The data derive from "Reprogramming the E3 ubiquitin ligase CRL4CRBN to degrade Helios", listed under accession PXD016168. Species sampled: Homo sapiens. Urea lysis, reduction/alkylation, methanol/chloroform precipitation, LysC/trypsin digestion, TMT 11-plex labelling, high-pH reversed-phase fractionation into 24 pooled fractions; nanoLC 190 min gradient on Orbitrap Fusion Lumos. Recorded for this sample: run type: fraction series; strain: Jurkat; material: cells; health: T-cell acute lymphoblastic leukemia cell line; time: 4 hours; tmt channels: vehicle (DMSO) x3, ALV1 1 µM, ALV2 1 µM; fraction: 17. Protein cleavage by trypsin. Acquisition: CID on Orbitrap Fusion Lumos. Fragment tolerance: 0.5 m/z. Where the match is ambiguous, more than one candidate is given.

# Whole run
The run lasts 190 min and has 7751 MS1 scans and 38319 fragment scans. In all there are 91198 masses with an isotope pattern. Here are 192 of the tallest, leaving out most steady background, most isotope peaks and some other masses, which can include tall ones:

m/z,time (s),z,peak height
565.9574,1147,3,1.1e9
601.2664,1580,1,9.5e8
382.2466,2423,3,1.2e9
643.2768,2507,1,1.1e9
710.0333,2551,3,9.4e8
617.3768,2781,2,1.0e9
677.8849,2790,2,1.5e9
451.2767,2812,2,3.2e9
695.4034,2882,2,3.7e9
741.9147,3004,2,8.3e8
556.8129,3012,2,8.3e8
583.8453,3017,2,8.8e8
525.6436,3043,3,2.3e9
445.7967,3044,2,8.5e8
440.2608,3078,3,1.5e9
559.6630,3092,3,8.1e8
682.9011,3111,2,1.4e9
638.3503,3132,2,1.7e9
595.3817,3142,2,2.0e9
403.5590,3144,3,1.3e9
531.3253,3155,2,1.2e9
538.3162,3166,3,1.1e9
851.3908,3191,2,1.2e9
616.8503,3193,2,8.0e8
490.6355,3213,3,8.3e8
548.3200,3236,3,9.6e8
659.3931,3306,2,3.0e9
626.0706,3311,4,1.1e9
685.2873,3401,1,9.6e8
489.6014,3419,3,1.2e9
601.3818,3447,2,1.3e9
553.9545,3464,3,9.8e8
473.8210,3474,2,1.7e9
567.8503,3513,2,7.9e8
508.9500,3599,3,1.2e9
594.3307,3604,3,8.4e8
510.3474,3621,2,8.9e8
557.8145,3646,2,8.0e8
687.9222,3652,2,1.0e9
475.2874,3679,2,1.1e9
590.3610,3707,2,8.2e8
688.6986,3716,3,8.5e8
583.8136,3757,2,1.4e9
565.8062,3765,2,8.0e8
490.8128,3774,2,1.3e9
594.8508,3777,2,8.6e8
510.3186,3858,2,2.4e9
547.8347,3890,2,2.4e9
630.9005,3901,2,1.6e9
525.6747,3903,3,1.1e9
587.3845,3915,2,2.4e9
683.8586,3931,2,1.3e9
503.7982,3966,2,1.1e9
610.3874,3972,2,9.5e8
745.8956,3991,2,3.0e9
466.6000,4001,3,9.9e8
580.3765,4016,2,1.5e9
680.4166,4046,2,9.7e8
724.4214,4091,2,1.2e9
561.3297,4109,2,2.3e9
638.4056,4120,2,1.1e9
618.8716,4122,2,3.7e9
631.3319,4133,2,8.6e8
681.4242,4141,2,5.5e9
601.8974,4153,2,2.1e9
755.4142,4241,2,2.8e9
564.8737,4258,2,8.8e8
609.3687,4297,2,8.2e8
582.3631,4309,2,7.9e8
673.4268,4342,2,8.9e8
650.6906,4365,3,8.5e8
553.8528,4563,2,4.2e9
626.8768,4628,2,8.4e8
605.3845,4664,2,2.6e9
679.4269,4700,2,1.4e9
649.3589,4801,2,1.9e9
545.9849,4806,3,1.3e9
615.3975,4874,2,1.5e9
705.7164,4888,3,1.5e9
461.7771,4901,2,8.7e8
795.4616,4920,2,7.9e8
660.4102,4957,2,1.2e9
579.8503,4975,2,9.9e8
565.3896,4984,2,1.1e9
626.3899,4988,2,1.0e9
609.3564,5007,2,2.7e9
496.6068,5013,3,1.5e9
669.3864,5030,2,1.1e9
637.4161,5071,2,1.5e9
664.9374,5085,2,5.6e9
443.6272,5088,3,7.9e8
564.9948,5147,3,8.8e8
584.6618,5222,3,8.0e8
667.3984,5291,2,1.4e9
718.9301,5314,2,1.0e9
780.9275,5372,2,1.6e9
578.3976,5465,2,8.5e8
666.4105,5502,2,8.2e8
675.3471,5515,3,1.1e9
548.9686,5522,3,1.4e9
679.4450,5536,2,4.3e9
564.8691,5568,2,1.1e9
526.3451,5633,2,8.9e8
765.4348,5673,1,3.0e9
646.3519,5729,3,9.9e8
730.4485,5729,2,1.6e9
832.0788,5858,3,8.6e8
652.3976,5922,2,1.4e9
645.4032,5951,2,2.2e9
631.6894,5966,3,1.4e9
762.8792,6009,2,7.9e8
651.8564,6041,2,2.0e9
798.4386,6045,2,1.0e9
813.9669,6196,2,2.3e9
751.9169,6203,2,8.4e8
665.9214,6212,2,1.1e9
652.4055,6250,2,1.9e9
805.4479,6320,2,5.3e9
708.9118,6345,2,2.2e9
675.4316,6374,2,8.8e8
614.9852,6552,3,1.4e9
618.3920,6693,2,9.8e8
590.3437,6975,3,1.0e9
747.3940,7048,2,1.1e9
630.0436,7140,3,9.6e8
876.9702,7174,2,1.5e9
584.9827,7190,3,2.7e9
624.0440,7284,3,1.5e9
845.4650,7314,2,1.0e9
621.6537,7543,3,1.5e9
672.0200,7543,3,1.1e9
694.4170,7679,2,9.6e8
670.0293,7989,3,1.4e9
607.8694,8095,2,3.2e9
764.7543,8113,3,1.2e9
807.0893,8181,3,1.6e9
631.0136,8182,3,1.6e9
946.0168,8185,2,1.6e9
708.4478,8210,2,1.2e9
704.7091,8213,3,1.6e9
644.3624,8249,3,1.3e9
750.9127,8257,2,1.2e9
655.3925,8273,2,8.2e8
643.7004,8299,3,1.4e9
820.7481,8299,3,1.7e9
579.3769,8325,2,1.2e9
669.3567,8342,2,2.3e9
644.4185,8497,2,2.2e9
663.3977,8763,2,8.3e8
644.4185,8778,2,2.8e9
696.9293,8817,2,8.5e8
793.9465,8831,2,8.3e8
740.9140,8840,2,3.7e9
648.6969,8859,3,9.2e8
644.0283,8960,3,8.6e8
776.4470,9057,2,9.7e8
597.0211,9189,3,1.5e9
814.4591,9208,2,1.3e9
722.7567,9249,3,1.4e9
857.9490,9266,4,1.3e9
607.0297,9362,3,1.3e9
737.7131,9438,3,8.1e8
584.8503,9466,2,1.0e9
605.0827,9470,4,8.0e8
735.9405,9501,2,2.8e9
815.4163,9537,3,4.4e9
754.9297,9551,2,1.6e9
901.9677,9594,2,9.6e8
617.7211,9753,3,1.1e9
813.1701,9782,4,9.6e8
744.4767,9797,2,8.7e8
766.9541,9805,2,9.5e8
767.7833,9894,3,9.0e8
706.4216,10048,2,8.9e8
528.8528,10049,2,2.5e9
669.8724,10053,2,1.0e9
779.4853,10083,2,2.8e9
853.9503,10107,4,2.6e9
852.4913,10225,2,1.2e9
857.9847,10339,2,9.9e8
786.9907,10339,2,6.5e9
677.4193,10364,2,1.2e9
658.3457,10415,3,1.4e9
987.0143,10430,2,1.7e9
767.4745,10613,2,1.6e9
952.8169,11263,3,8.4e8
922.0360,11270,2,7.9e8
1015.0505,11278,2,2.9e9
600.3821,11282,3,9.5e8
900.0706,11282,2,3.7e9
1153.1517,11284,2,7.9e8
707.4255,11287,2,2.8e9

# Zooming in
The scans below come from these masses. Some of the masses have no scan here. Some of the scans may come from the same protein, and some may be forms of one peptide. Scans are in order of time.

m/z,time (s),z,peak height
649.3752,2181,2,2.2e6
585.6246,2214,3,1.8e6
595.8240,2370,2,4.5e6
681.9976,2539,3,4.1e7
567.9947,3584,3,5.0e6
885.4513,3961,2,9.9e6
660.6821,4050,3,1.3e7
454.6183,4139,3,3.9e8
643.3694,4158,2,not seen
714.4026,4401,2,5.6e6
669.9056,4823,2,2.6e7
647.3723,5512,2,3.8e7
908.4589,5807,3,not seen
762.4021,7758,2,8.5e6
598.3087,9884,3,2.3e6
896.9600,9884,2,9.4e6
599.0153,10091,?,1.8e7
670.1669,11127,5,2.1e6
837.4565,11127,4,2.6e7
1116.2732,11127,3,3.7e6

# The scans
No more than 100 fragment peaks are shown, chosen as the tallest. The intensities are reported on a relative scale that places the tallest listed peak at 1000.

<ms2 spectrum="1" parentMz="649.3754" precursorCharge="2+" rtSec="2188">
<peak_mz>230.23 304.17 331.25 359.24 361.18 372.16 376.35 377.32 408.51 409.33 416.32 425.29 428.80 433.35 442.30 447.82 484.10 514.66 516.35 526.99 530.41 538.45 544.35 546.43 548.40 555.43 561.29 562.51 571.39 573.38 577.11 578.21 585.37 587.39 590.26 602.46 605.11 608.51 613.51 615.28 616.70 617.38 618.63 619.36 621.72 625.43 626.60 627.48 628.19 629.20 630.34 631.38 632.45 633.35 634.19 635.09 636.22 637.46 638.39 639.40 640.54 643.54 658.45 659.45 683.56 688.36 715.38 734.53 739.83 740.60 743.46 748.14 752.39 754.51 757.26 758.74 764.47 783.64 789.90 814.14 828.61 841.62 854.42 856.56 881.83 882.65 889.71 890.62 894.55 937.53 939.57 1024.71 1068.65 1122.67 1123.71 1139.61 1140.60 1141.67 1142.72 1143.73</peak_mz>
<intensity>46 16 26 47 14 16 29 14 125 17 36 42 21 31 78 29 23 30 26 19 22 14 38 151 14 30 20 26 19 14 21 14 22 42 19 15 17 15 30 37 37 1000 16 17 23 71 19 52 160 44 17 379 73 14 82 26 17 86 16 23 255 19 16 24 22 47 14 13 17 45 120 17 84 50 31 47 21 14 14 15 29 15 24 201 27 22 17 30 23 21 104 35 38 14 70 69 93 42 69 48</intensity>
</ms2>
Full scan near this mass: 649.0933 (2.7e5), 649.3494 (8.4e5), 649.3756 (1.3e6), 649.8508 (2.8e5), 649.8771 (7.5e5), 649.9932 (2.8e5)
Identified fragments: {"442.30": "y4+", "555.43": "y5+ +L", "683.56": "y6+ +Q", "754.51": "y7+ +A", "939.57": "y9+ +GQ", "359.24": "b1+ +[TMT6plex]-E", "416.32": "b2+ +G", "544.35": "b3+ +Q", "615.28": "b4+ +A", "743.46": "b5+ +Q", "856.56": "b6+ +L", "1024.71": "b8+ +PA", "1123.71": "b9+ +V", "425.29": "y4-NH3+", "331.25": "a1+", "516.35": "a3+", "587.39": "a4+", "640.54": "precursor-H2O++"}
Match: [TMT6plex]-EGQAQLPAVR
Estimated confidence: 99%
Alternatives: none found

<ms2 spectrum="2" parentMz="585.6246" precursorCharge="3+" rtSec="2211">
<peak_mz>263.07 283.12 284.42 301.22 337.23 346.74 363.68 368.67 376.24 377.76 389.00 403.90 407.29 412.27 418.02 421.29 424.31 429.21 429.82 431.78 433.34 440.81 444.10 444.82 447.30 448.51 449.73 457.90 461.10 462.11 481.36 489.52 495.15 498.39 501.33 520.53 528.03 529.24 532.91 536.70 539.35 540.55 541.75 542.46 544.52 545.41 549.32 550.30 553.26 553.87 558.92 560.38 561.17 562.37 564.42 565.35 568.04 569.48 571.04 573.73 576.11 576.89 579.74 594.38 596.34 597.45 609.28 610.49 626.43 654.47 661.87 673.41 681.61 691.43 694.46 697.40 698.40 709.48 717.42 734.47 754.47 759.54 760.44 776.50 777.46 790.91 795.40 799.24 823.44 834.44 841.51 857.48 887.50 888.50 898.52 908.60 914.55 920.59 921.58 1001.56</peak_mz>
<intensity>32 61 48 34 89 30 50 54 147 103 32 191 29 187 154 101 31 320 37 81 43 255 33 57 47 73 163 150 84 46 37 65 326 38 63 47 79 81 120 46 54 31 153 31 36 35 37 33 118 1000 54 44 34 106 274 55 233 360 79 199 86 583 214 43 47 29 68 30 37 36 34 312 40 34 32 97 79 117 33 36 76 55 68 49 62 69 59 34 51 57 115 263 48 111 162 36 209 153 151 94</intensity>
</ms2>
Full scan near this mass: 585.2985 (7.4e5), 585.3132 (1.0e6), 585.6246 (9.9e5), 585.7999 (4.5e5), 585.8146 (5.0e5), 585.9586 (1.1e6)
Identified fragments: {"673.41": "y5+", "337.23": "y5++", "760.44": "y6+ +S", "857.48": "y7+ +P", "429.21": "y7++", "914.55": "y8+ +G", "457.90": "y8++", "1001.56": "y9+ +S", "501.33": "y9++", "594.38": "y10++ +W", "424.31": "b2+ +[TMT6plex]-GH", "481.36": "b3+ +G", "754.47": "b5+ +SW", "377.76": "b5++", "841.51": "b6+ +S", "421.29": "b6++", "898.52": "b7+ +G", "449.73": "b7++", "541.75": "b9++ +PS", "823.44": "b6-H2O+", "440.81": "b7-H2O++", "532.91": "b9-H2O++", "579.74": "precursor-H2O+++"}
Match: [TMT6plex]-GHGSWSGPSPQC[Carbamidomethyl]LR
Estimated confidence: 99%
Alternatives: none found

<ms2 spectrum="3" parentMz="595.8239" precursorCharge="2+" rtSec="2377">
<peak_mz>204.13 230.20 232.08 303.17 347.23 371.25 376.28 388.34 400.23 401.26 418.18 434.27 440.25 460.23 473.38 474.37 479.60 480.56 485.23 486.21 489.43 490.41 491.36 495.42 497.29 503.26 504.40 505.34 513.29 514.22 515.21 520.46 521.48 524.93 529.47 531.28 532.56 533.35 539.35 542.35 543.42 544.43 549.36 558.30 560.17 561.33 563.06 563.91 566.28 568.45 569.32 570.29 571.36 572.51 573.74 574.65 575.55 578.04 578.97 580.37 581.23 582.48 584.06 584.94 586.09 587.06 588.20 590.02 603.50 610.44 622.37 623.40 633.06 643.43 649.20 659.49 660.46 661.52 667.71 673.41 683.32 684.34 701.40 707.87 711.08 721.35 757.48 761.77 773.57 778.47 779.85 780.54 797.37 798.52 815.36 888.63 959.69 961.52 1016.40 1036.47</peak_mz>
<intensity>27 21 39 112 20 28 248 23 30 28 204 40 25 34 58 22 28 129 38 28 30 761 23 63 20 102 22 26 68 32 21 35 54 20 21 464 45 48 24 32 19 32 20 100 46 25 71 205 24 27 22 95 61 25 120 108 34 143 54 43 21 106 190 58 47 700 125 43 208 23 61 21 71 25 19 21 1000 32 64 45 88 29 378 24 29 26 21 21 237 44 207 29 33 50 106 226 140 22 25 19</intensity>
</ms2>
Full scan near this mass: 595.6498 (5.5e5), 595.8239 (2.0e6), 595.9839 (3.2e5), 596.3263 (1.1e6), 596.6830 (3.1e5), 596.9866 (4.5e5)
Identified fragments: {"376.28": "y1+ +K[TMT6plex]", "490.41": "y2+ +N", "603.50": "y3+ +L", "660.46": "y4+ +G", "773.57": "y5+ +L", "888.63": "y6+ +D", "959.69": "y7+ +A", "480.56": "y7++", "232.08": "b2+ +C[Carbamidomethyl]A", "303.17": "b3+ +A", "418.18": "b4+ +D", "531.28": "b5+ +L", "701.40": "b7+ +GL", "815.36": "b8+ +N", "473.38": "y2-NH3+", "643.43": "y4-NH3+", "400.23": "b4-H2O+", "513.29": "b5-H2O+", "570.29": "b6-H2O+", "683.32": "b7-H2O+", "797.37": "b8-H2O+", "204.13": "a2+", "503.26": "a5+", "587.06": "precursor-H2O++", "474.37": "y2-NH3+ isotope", "491.36": "y2+ isotope", "661.52": "y4+ isotope", "684.34": "b7-H2O+ isotope"}
Match: C[Carbamidomethyl]AADLGLNK[TMT6plex]
Estimated confidence: 99%
Alternatives: none found

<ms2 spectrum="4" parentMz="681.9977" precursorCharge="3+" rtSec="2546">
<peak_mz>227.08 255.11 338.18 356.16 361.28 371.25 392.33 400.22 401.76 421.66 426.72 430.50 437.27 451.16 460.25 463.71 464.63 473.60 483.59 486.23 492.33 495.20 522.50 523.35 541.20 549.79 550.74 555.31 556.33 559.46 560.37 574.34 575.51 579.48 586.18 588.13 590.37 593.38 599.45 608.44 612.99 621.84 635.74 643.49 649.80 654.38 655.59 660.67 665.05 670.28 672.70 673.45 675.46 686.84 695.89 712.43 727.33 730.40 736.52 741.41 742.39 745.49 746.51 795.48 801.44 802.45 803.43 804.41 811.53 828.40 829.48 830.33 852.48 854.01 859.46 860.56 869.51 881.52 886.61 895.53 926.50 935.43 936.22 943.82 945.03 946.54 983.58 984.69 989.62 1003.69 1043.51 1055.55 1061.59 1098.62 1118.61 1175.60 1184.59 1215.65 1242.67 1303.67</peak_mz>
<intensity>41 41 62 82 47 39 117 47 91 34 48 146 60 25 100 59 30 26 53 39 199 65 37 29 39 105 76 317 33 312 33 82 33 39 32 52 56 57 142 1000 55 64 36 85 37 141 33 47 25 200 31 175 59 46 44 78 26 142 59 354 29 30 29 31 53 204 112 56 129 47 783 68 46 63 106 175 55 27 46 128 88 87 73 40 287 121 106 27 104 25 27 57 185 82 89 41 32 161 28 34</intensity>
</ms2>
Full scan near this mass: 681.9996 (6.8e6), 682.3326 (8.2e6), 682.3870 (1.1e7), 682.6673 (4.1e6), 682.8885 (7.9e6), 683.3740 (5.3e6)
Identified fragments: {"255.11": "y2+ +VH", "392.33": "y3+ +H", "555.31": "y4+ +Y", "654.38": "y5+ +V", "741.41": "y6+ +S", "869.51": "y7+ +Q", "926.50": "y8+ +G", "983.58": "y9+ +G", "492.33": "y9++", "1098.62": "y10+ +D", "549.79": "y10++", "593.38": "y11++ +S", "1242.67": "y12+ +G", "621.84": "y12++", "361.28": "b1+ +[TMT6plex]-M", "460.25": "b2+ +V", "559.46": "b3+ +V", "673.45": "b4+ +N", "802.45": "b5+ +E", "401.76": "b5++", "859.46": "b6+ +G", "430.50": "b6++", "946.54": "b7+ +S", "1061.59": "b8+ +D", "1118.61": "b9+ +G", "1175.60": "b10+ +G", "1303.67": "b11+ +Q", "695.89": "b12++ +S", "745.49": "b13++ +V", "895.53": "b15++ +YH", "945.03": "b16++ +V", "852.48": "y7-NH3+", "1043.51": "b8-H2O+", "643.49": "b11-H2O++", "556.33": "y4+ isotope", "560.37": "b3+ isotope", "742.39": "y6+ isotope", "803.43": "b5+ isotope", "984.69": "y9+ isotope"}
Match: [TMT6plex]-MVVNEGSDGGQSVYHVH
Estimated confidence: 99%
Alternatives: none found

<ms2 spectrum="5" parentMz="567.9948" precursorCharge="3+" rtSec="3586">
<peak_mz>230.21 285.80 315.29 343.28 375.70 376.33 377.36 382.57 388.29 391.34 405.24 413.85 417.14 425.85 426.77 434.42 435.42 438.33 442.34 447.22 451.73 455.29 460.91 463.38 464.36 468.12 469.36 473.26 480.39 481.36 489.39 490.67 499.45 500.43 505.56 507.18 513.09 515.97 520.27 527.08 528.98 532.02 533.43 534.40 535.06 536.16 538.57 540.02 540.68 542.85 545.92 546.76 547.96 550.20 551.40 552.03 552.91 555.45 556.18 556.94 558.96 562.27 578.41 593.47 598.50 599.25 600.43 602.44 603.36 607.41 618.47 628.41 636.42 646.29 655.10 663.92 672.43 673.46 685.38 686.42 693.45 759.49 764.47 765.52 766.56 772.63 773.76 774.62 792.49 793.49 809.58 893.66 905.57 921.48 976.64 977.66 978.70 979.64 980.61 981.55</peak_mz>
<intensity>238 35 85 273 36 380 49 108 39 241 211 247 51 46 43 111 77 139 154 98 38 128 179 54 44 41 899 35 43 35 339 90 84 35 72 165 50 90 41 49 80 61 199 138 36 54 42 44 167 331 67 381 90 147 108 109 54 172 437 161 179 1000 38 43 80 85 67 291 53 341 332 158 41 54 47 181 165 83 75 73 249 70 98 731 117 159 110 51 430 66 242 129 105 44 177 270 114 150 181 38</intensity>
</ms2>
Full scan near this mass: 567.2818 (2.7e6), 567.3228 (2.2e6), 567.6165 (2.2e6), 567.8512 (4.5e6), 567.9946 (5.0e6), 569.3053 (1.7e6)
Identified fragments: {"376.33": "y1+ +K[TMT6plex]", "489.39": "y2+ +L", "618.47": "y3+ +E", "765.52": "y4+ +F", "893.66": "y5+ +Q", "447.22": "y5++", "515.97": "y6++ +H", "693.45": "y9++ +LQN", "672.43": "b4+", "809.58": "b5+ +H", "405.24": "b5++", "469.36": "b6++ +Q", "542.85": "b7++ +F", "607.41": "b8++ +E", "663.92": "b9++ +L", "598.50": "b8-H2O++", "562.27": "precursor-H2O+++", "377.36": "y1+ isotope", "673.46": "b4+ isotope", "766.56": "y4+ isotope"}
Match: [TMT6plex]-SLQNHQFELK[TMT6plex]
Estimated confidence: 99%
Alternatives: none found

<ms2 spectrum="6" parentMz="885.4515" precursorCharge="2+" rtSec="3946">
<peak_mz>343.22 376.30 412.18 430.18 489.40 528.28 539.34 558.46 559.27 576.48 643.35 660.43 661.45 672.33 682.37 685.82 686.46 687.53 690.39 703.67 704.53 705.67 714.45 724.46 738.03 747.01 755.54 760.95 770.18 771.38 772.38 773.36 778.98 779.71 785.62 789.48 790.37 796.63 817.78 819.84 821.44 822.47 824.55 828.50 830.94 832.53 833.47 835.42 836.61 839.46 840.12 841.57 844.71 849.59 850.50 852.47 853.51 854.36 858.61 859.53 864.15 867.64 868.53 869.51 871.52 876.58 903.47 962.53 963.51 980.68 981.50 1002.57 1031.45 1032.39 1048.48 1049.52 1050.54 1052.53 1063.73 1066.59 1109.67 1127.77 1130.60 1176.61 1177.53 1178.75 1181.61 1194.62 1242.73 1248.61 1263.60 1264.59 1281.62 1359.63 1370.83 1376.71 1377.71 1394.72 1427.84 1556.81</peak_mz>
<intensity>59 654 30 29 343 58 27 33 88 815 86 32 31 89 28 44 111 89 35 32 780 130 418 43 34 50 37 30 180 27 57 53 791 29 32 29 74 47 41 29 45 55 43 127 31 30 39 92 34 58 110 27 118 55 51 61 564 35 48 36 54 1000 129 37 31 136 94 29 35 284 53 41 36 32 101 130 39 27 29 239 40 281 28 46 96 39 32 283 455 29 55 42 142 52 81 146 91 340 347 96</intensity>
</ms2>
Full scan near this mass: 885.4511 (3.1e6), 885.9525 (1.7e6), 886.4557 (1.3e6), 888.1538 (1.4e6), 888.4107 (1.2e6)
Identified fragments: {"376.30": "y1+ +K[TMT6plex]", "489.40": "y2+ +L", "576.48": "y3+ +S", "704.53": "y4+ +Q", "867.64": "y5+ +Y", "980.68": "y6+ +L", "1127.77": "y7+ +M[Oxidation]", "1242.73": "y8+ +D", "1370.83": "y9+ +Q", "1427.84": "y10+ +G", "714.45": "y10++", "1556.81": "y11+ +E", "778.98": "y11++", "828.50": "y12++ +V", "343.22": "b3+ +NVE", "528.28": "b5+ +GQ", "643.35": "b6+ +D", "790.37": "b7+ +M[Oxidation]", "903.47": "b8+ +L", "1066.59": "b9+ +Y", "1194.62": "b10+ +Q", "1281.62": "b11+ +S", "1394.72": "b12+ +L", "558.46": "y3-H2O+", "849.59": "y5-H2O+", "1109.67": "y7-H2O+", "770.18": "y11-H2O++", "772.38": "b7-H2O+", "1048.48": "b9-H2O+", "1049.52": "b9-NH3+", "1176.61": "b10-H2O+", "1177.53": "b10-NH3+", "1263.60": "b11-H2O+", "1376.71": "b12-H2O+", "876.58": "precursor-H2O++", "705.67": "y4+ isotope", "868.53": "y5+ isotope", "981.50": "y6+ isotope", "1050.54": "b9-NH3+ isotope"}
Match: NVEGQDM[Oxidation]LYQSLK[TMT6plex]
Estimated confidence: 99%
Alternatives: none found

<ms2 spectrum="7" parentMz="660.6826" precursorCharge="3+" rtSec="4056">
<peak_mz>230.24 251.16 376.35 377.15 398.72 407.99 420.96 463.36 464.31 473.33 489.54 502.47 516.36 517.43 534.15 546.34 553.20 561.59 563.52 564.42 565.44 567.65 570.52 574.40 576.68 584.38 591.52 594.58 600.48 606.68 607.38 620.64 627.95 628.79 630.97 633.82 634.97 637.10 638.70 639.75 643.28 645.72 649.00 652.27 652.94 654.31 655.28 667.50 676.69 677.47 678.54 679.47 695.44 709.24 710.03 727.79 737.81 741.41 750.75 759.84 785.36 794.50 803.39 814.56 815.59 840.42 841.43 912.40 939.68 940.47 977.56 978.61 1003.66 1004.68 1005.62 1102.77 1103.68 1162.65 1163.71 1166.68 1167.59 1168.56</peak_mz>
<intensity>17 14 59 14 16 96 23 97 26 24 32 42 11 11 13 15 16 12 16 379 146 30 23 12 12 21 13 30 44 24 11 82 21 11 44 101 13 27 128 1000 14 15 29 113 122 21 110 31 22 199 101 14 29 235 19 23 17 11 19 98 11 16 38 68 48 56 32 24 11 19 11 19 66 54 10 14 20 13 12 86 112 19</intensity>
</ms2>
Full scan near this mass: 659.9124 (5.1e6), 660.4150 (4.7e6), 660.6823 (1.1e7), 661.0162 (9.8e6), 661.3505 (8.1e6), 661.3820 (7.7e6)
Identified fragments: {"376.35": "y1+ +K[TMT6plex]", "463.36": "y2+ +S", "564.42": "y3+ +T", "677.47": "y4+ +I", "814.56": "y5+ +H", "489.54": "y6++ +Y", "620.64": "y8++ +VY", "840.42": "b5+", "1003.66": "b6+ +Y", "502.47": "b6++", "1166.68": "b7+ +Y", "652.27": "b8++ +H", "709.24": "b9++ +I", "759.84": "b10++ +T", "407.99": "y5++ or y8-H2O+++", "377.15": "y1+ isotope", "464.31": "y2+ isotope", "565.44": "y3+ isotope", "678.54": "y4+ isotope", "841.43": "b5+ isotope"}
Match: [TMT6plex]-M[Oxidation]YSNVYYHITSK[TMT6plex]
Estimated confidence: 99%
Alternatives: none found

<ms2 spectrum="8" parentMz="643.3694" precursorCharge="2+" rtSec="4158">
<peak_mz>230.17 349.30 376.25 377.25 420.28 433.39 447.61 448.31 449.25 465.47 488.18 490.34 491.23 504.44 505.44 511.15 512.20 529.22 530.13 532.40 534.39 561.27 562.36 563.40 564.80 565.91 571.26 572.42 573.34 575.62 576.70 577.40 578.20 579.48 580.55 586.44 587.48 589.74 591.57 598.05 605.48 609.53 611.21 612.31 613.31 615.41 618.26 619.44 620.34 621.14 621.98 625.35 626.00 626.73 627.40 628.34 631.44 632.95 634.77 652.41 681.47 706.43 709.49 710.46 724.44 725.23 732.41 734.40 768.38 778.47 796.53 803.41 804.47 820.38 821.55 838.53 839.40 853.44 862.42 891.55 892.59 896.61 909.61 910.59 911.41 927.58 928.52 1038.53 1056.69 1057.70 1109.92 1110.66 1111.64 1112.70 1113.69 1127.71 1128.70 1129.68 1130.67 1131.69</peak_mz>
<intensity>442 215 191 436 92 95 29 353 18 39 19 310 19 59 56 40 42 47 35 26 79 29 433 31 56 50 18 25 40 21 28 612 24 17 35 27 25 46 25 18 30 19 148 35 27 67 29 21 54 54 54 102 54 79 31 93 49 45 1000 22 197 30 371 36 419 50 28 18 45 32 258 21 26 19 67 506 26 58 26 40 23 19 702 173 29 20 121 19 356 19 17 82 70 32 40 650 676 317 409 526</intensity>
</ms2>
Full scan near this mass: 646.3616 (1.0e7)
Identified fragments: {"376.25": "y1+ +K[TMT6plex]", "433.39": "y2+ +G", "490.34": "y3+ +G", "577.40": "y4+ +S", "724.44": "y5+ +F", "838.53": "y6+ +N", "909.61": "y7+ +A", "377.25": "b1+ +[TMT6plex]-F", "448.31": "b2+ +A", "562.36": "b3+ +N", "709.49": "b4+ +F", "796.53": "b5+ +S", "853.44": "b6+ +G", "706.43": "y5-H2O+", "821.55": "y6-NH3+", "891.55": "y7-H2O+", "778.47": "b5-H2O+", "349.30": "a1+", "420.28": "a2+", "534.39": "a3+", "681.47": "a4+", "634.77": "precursor-H2O++", "449.25": "b2+ isotope", "491.23": "y3+ isotope", "563.40": "b3+ isotope", "578.20": "y4+ isotope", "710.46": "b4+ isotope", "839.40": "y6+ isotope"}
Match: [TMT6plex]-FANFSGGK[TMT6plex]
Estimated confidence: 99%
Alternatives: none found

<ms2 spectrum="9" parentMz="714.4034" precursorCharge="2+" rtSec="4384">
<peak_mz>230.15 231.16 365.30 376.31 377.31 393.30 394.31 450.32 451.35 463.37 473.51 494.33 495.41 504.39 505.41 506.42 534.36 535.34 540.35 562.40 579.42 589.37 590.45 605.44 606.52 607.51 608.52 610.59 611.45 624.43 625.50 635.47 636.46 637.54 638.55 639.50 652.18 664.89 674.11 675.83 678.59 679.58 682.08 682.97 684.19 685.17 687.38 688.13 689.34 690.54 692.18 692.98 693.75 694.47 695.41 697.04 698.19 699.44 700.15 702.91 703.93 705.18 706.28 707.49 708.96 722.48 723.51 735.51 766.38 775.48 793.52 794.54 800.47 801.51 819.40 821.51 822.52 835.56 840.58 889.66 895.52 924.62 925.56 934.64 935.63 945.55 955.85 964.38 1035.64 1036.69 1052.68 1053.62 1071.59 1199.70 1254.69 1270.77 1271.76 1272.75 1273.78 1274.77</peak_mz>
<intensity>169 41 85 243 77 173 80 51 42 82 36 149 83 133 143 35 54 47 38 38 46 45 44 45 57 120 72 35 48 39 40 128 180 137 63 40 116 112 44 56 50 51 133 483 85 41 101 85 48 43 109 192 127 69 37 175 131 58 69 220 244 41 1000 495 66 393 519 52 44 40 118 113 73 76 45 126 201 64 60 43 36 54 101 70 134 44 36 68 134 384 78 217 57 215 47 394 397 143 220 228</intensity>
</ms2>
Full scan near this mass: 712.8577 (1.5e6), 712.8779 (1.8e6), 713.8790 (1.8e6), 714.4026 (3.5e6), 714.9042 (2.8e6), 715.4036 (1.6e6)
Identified fragments: {"376.31": "y1+ +K[TMT6plex]", "504.39": "y2+ +Q", "635.47": "y3+ +M", "821.51": "y5+ +DA", "934.64": "y6+ +I", "1035.64": "y7+ +T", "393.30": "b1+ +[TMT6plex]-Y", "494.33": "b2+ +T", "607.51": "b3+ +I", "722.48": "b4+ +D", "793.52": "b5+ +A", "924.62": "b6+ +M", "1052.68": "b7+ +Q", "589.37": "b3-H2O+", "775.48": "b5-H2O+", "365.30": "a1+", "579.42": "a3+", "694.47": "a4+", "377.31": "y1+ isotope"}
Match: [TMT6plex]-YTIDAMQK[TMT6plex]
Estimated confidence: 99%
Alternatives: none found

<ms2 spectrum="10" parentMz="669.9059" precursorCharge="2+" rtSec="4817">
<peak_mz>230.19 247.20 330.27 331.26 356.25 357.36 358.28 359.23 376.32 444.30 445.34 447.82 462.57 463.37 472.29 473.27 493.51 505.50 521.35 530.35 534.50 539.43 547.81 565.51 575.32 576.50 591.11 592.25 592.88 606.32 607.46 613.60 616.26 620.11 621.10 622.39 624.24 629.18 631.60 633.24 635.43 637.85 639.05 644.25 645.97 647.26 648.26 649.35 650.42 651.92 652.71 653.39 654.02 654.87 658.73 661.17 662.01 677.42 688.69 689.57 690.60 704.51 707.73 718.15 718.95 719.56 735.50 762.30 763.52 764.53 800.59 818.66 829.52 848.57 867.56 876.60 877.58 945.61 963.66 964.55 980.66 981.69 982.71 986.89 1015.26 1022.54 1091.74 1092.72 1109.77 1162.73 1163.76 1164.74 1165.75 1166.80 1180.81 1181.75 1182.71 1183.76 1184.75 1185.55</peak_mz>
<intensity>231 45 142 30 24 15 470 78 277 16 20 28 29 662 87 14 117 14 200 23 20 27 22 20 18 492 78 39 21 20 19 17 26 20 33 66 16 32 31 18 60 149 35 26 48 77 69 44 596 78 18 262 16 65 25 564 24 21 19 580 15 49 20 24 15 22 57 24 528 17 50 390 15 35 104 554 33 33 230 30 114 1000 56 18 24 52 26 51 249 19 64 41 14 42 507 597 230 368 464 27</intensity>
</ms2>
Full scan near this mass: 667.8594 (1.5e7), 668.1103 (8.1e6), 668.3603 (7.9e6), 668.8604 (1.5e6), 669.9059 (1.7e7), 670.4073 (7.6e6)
Identified fragments: {"376.32": "y1+ +K[TMT6plex]", "463.37": "y2+ +S", "576.50": "y3+ +L", "689.57": "y4+ +L", "818.66": "y5+ +E", "981.69": "y6+ +Y", "358.28": "b1+ +[TMT6plex]-Q", "521.35": "b2+ +Y", "650.42": "b3+ +E", "763.52": "b4+ +L", "876.60": "b5+ +L", "963.66": "b6+ +S", "445.34": "y2-H2O+", "800.59": "y5-H2O+", "945.61": "b6-H2O+", "330.27": "a1+", "493.51": "a2+", "622.39": "a3+", "735.50": "a4+", "848.57": "a5+", "661.17": "precursor-H2O++", "359.23": "b1+ isotope", "690.60": "y4+ isotope", "764.53": "b4+ isotope", "877.58": "b5+ isotope", "982.71": "y6+ isotope"}
Match: [TMT6plex]-QYELLSK[TMT6plex]
Estimated confidence: 99%
Alternatives: none found

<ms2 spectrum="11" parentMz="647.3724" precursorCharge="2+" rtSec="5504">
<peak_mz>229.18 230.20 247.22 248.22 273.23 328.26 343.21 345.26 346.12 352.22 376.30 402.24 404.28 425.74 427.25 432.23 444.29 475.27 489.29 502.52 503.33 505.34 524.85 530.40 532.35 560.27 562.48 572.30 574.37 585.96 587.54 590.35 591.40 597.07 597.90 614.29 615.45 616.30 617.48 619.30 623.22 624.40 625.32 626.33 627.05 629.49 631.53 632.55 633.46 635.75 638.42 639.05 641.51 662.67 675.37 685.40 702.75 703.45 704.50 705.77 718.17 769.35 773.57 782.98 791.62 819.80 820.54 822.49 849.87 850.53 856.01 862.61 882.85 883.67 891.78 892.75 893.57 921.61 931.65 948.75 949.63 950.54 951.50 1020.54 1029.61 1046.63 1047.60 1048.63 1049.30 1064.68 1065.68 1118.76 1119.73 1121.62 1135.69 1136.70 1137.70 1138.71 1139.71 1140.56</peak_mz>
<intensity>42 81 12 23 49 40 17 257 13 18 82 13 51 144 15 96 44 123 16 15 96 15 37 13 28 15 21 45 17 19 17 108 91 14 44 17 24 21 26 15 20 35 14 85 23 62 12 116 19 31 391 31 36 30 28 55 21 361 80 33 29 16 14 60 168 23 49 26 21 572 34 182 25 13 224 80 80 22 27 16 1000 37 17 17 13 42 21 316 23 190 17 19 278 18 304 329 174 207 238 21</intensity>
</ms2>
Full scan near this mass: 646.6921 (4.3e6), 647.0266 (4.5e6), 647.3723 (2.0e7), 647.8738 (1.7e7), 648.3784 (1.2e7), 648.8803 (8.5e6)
Identified fragments: {"444.29": "y4+", "591.40": "y5+ +F", "704.50": "y6+ +L", "791.62": "y7+ +S", "862.61": "y8+ +A", "949.63": "y9+ +S", "432.23": "b2+ +[TMT6plex]-DS", "503.33": "b3+ +A", "590.35": "b4+ +S", "703.45": "b5+ +L", "850.53": "b6+ +F", "1048.63": "b8+ +VV", "1119.73": "b9+ +A", "229.18": "y2-NH3+", "328.26": "y3-NH3+", "572.30": "b4-H2O+", "685.40": "b5-H2O+", "404.28": "a2+", "822.49": "a6+", "921.61": "a7+", "345.26": "y3+ or b1+", "475.27": "a3+ or y9++", "638.42": "precursor-H2O++", "950.54": "y9+ isotope"}
Match: [TMT6plex]-DSASLFVVAR
Estimated confidence: 99%
Alternatives: none found

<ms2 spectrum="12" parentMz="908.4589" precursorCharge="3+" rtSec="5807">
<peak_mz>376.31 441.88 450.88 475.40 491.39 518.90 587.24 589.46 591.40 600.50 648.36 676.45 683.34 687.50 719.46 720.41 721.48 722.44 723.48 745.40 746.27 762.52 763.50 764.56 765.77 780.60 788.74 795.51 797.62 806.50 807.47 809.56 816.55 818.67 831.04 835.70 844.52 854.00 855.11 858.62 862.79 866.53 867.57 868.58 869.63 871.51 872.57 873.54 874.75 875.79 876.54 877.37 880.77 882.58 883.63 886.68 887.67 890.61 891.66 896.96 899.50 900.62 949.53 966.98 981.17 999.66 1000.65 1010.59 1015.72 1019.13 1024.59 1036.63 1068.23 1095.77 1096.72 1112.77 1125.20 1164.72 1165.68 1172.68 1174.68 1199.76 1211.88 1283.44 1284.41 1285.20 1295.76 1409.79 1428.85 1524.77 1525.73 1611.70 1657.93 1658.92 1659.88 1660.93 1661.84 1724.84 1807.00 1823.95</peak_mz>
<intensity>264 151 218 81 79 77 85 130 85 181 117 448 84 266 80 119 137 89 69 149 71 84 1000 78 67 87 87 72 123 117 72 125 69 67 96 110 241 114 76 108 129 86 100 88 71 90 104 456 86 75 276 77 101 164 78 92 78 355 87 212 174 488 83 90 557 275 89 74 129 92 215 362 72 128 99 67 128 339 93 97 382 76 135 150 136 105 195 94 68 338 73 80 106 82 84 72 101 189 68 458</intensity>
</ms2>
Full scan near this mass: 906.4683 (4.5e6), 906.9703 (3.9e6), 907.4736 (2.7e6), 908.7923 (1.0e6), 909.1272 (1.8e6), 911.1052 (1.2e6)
Identified fragments: {"376.31": "y1+ +K[TMT6plex]", "475.40": "y2+ +V", "589.46": "y3+ +N", "676.45": "y4+ +S", "763.50": "y5+ +S", "900.62": "y6+ +H", "450.88": "y6++", "999.66": "y7+ +V", "1112.77": "y8+ +L", "1199.76": "y9+ +S", "600.50": "y9++", "1428.85": "y11+ +ND", "780.60": "y12++ +M", "844.52": "y13++ +Q", "1019.13": "y15++ +WY", "687.50": "b5+", "873.54": "b6+ +W", "1036.63": "b7+ +Y", "518.90": "b7++", "1164.72": "b8+ +Q", "1295.76": "b9+ +M", "1409.79": "b10+ +N", "1524.77": "b11+ +D", "1611.70": "b12+ +S", "806.50": "b12++", "1724.84": "b13+ +L", "1823.95": "b14+ +V", "981.17": "b15++ +H", "1024.59": "b16++ +S", "1068.23": "b17++ +S", "1125.20": "b18++ +N", "1174.68": "b19++ +V", "882.58": "y6-H2O+", "1095.77": "y8-NH3+", "835.70": "y13-H2O++", "797.62": "b12-H2O++", "854.00": "b13-H2O++", "1807.00": "b14-NH3+", "1015.72": "b16-H2O++", "764.56": "y5+ isotope", "1000.65": "y7+ isotope", "1096.72": "y8-NH3+ isotope", "1165.68": "b8+ isotope", "1525.73": "b11+ isotope"}
Match: [TMT6plex]-ASNGQWYQMNDSLVHSSNVK[TMT6plex]
Estimated confidence: 99%
Alternatives: none found

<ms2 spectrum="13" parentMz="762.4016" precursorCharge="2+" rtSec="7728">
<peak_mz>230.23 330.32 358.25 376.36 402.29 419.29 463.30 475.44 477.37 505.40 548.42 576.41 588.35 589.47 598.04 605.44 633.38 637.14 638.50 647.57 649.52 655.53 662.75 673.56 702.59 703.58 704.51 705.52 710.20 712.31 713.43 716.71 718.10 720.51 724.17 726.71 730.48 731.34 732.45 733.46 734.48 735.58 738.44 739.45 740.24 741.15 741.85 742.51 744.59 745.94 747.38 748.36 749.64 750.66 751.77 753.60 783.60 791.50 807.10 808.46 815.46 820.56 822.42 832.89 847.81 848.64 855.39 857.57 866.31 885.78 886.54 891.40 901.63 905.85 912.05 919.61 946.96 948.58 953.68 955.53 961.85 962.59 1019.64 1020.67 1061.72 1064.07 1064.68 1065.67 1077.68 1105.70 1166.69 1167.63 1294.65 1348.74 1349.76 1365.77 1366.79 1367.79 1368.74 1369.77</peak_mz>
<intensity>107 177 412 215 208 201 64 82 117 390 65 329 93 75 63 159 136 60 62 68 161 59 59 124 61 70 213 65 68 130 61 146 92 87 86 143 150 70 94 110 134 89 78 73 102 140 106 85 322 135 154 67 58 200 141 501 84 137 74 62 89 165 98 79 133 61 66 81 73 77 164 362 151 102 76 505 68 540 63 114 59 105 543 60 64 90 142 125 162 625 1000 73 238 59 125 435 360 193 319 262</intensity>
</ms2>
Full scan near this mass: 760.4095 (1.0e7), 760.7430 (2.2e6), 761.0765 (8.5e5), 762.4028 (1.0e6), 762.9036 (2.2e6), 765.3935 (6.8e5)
Identified fragments: {"419.29": "y3+ +PFR", "605.44": "y4+ +W", "733.46": "y5+ +Q", "820.56": "y6+ +S", "891.40": "y7+ +A", "948.58": "y8+ +G", "1019.64": "y9+ +A", "1166.69": "y10+ +F", "358.25": "b1+ +[TMT6plex]-Q", "505.40": "b2+ +F", "576.41": "b3+ +A", "633.38": "b4+ +G", "704.51": "b5+ +A", "791.50": "b6+ +S", "919.61": "b7+ +Q", "1105.70": "b8+ +W", "1349.76": "b10+ +PF", "402.29": "y3-NH3+", "901.63": "b7-H2O+", "330.32": "a1+", "477.37": "a2+", "548.42": "a3+", "1077.68": "a8+", "753.60": "precursor-H2O++", "705.52": "b5+ isotope", "1020.67": "y9+ isotope", "1167.63": "y10+ isotope"}
Match: [TMT6plex]-QFAGASQWPFR
Estimated confidence: 99%
Alternatives: none found

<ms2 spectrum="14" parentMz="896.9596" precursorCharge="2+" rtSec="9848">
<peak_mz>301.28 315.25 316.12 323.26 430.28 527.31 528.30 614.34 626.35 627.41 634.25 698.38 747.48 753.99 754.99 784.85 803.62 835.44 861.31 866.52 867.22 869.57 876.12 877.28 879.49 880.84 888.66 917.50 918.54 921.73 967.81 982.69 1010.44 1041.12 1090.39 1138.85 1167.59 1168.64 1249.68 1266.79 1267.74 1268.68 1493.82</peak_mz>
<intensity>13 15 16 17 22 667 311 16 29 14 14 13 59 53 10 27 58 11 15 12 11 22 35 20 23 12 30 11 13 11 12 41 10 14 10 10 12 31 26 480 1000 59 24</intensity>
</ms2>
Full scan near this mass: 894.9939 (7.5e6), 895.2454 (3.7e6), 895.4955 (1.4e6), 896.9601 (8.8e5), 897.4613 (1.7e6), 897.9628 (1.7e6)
Identified fragments: {"430.28": "y3+ +PQW", "527.31": "y4+ +P", "626.35": "y5+ +V", "1266.79": "b10+", "1249.68": "b10-NH3+", "528.30": "y4+ isotope", "627.41": "y5+ isotope"}
Match: [TMT6plex]-APGTPTYSYVPPQW
Estimated confidence: 90%
Alternatives: none found

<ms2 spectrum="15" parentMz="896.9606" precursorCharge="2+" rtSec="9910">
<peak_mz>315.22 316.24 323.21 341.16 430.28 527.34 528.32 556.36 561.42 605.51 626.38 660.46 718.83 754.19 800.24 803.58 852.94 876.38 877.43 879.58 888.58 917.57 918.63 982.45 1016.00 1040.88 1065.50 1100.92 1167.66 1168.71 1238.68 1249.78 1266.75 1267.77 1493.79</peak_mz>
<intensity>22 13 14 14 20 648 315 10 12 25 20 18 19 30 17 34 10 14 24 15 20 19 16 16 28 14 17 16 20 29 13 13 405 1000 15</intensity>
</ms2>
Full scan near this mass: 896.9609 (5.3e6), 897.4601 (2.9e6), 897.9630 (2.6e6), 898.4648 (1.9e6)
Same precursor as scan 14. Recurring here: that scan's b10+, y3+, y4+ and y5+.
Identified fragments: {"430.28": "y3+ +PQW", "527.34": "y4+ +P", "626.38": "y5+ +V", "556.36": "b4+", "917.57": "b7+ +PTY", "1167.66": "b9+ +SY", "1266.75": "b10+ +V", "315.22": "y2-H2O+"}
Match: [TMT6plex]-APGTPTYSYVPPQW
Estimated confidence: 90%
Alternatives: none found

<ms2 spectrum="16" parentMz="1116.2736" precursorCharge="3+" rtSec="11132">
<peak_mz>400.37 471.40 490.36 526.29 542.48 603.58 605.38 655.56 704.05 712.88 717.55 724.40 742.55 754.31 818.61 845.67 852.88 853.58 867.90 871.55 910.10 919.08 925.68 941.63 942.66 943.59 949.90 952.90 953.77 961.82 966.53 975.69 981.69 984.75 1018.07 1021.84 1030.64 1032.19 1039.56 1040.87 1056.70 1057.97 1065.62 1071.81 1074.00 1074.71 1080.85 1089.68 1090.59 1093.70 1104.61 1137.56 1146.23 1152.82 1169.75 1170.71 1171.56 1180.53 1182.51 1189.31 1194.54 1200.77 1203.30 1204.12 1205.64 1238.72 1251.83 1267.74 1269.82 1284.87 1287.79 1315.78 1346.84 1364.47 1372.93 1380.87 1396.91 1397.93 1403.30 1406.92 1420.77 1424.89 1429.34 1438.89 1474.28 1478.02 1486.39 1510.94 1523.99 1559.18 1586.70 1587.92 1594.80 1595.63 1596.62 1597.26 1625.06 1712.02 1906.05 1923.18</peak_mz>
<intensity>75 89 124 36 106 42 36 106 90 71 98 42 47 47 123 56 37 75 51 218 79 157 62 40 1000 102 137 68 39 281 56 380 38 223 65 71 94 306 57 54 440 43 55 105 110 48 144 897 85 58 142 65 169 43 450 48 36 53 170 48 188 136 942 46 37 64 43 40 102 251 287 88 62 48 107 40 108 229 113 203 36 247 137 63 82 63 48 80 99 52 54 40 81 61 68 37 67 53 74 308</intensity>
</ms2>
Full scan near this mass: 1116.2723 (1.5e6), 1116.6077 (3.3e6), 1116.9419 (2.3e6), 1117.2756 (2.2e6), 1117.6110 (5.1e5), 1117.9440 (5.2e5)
Identified fragments: {"490.36": "y2+ +NK[TMT6plex]", "603.58": "y3+ +I", "717.55": "y4+ +N", "845.67": "y5+ +Q", "942.66": "y6+ +P", "1056.70": "y7+ +N", "1169.75": "y8+ +L", "1284.87": "y9+ +D", "1397.93": "y10+ +L", "1510.94": "y11+ +L", "1625.06": "y12+ +N", "1712.02": "y13+ +S", "1923.18": "y15+ +PN", "1030.64": "y16++ +H", "1074.00": "y17++ +S", "1182.51": "y19++ +SE", "1238.72": "y20++ +I", "1346.84": "y22++ +SE", "1403.30": "y23++ +L", "1438.89": "y24++ +A", "1474.28": "y25++ +A", "1523.99": "y26++ +V", "400.37": "b2+ +[TMT6plex]-AV", "471.40": "b3+ +A", "542.48": "b4+ +A", "655.56": "b5+ +L", "742.55": "b6+ +S", "871.55": "b7+ +E", "984.75": "b8+ +I", "1071.81": "b9+ +S", "1200.77": "b10+ +E", "1287.79": "b11+ +S", "1424.89": "b12+ +H", "818.61": "b14++ +PN", "919.08": "b16++ +SN", "975.69": "b17++ +L", "1032.19": "b18++ +L", "1089.68": "b19++ +D", "1146.23": "b20++ +L", "1203.30": "b21++ +N", "1251.83": "b22++ +P", "1315.78": "b23++ +Q", "1372.93": "b24++ +N", "1429.34": "b25++ +I", "1486.39": "b26++ +N", "925.68": "y6-NH3+", "1152.82": "y8-NH3+", "1267.74": "y9-NH3+", "1380.87": "y10-NH3+", "1269.82": "b11-H2O+", "1406.92": "b12-H2O+", "910.10": "b16-H2O++", "1080.85": "b19-H2O++", "1396.91": "a12+", "943.59": "y6+ isotope", "1170.71": "y8+ isotope"}
Match: [TMT6plex]-AVAALSEISESHPNSNLLDLNPQNINK[TMT6plex]
Estimated confidence: 99%
Alternatives: none found

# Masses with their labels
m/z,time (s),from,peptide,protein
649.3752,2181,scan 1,[TMT6plex]-EGQAQLPAVR,USP36
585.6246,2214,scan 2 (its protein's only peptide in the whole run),[TMT6plex]-GHGSWSGPSPQC[Carbamidomethyl]LR,CR2 (rests on one peptide)
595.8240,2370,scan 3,C[Carbamidomethyl]AADLGLNK[TMT6plex],HINT1
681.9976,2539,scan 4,[TMT6plex]-MVVNEGSDGGQSVYHVH,HINT1
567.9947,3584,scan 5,[TMT6plex]-SLQNHQFELK[TMT6plex],GOLGA1
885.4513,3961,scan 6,NVEGQDM[Oxidation]LYQSLK[TMT6plex],AP2B1 (or a close relative)
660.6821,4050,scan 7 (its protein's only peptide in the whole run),[TMT6plex]-M[Oxidation]YSNVYYHITSK[TMT6plex],CHAMP1 (rests on one peptide)
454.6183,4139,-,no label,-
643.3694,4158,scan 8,[TMT6plex]-FANFSGGK[TMT6plex],USP36
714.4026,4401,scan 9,[TMT6plex]-YTIDAMQK[TMT6plex],USP36
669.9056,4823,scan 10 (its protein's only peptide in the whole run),[TMT6plex]-QYELLSK[TMT6plex],SLFN5 (rests on one peptide)
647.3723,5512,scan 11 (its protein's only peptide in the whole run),[TMT6plex]-DSASLFVVAR,KLF13 (rests on one peptide)
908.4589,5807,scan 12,[TMT6plex]-ASNGQWYQMNDSLVHSSNVK[TMT6plex],USP36
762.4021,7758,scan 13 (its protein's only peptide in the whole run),[TMT6plex]-QFAGASQWPFR,AHDC1 (rests on one peptide)
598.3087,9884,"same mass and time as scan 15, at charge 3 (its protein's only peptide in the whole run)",[TMT6plex]-APGTPTYSYVPPQW,FAM168B (rests on one peptide)
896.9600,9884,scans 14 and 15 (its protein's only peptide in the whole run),[TMT6plex]-APGTPTYSYVPPQW,FAM168B (rests on one peptide)
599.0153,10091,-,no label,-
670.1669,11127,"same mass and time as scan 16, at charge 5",[TMT6plex]-AVAALSEISESHPNSNLLDLNPQNINK[TMT6plex],AP2B1
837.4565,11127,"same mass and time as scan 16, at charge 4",[TMT6plex]-AVAALSEISESHPNSNLLDLNPQNINK[TMT6plex],AP2B1
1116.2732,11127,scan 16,[TMT6plex]-AVAALSEISESHPNSNLLDLNPQNINK[TMT6plex],AP2B1

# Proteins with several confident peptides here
- Scans 1, 8, 9 and 12: 4 peptides of Ubiquitin carboxyl-terminal hydrolase 36 (USP36, Q9P275). These scans cover residues 215-222, 331-338, 389-408 and 877-886 of its 1123 residues.
- Scans 3 and 4: 2 peptides of Adenosine 5'-monophosphoramidase HINT1 (HINT1, P49773). These scans cover residues 84-92 and 96-112 of its 126 residues.
- Scans 6 and 16: 2 peptides of AP-2 complex subunit beta (AP2B1, P63010). These scans cover residues 180-206 and 880-892 of its 937 residues. 1 of the peptides could also come from a close relative.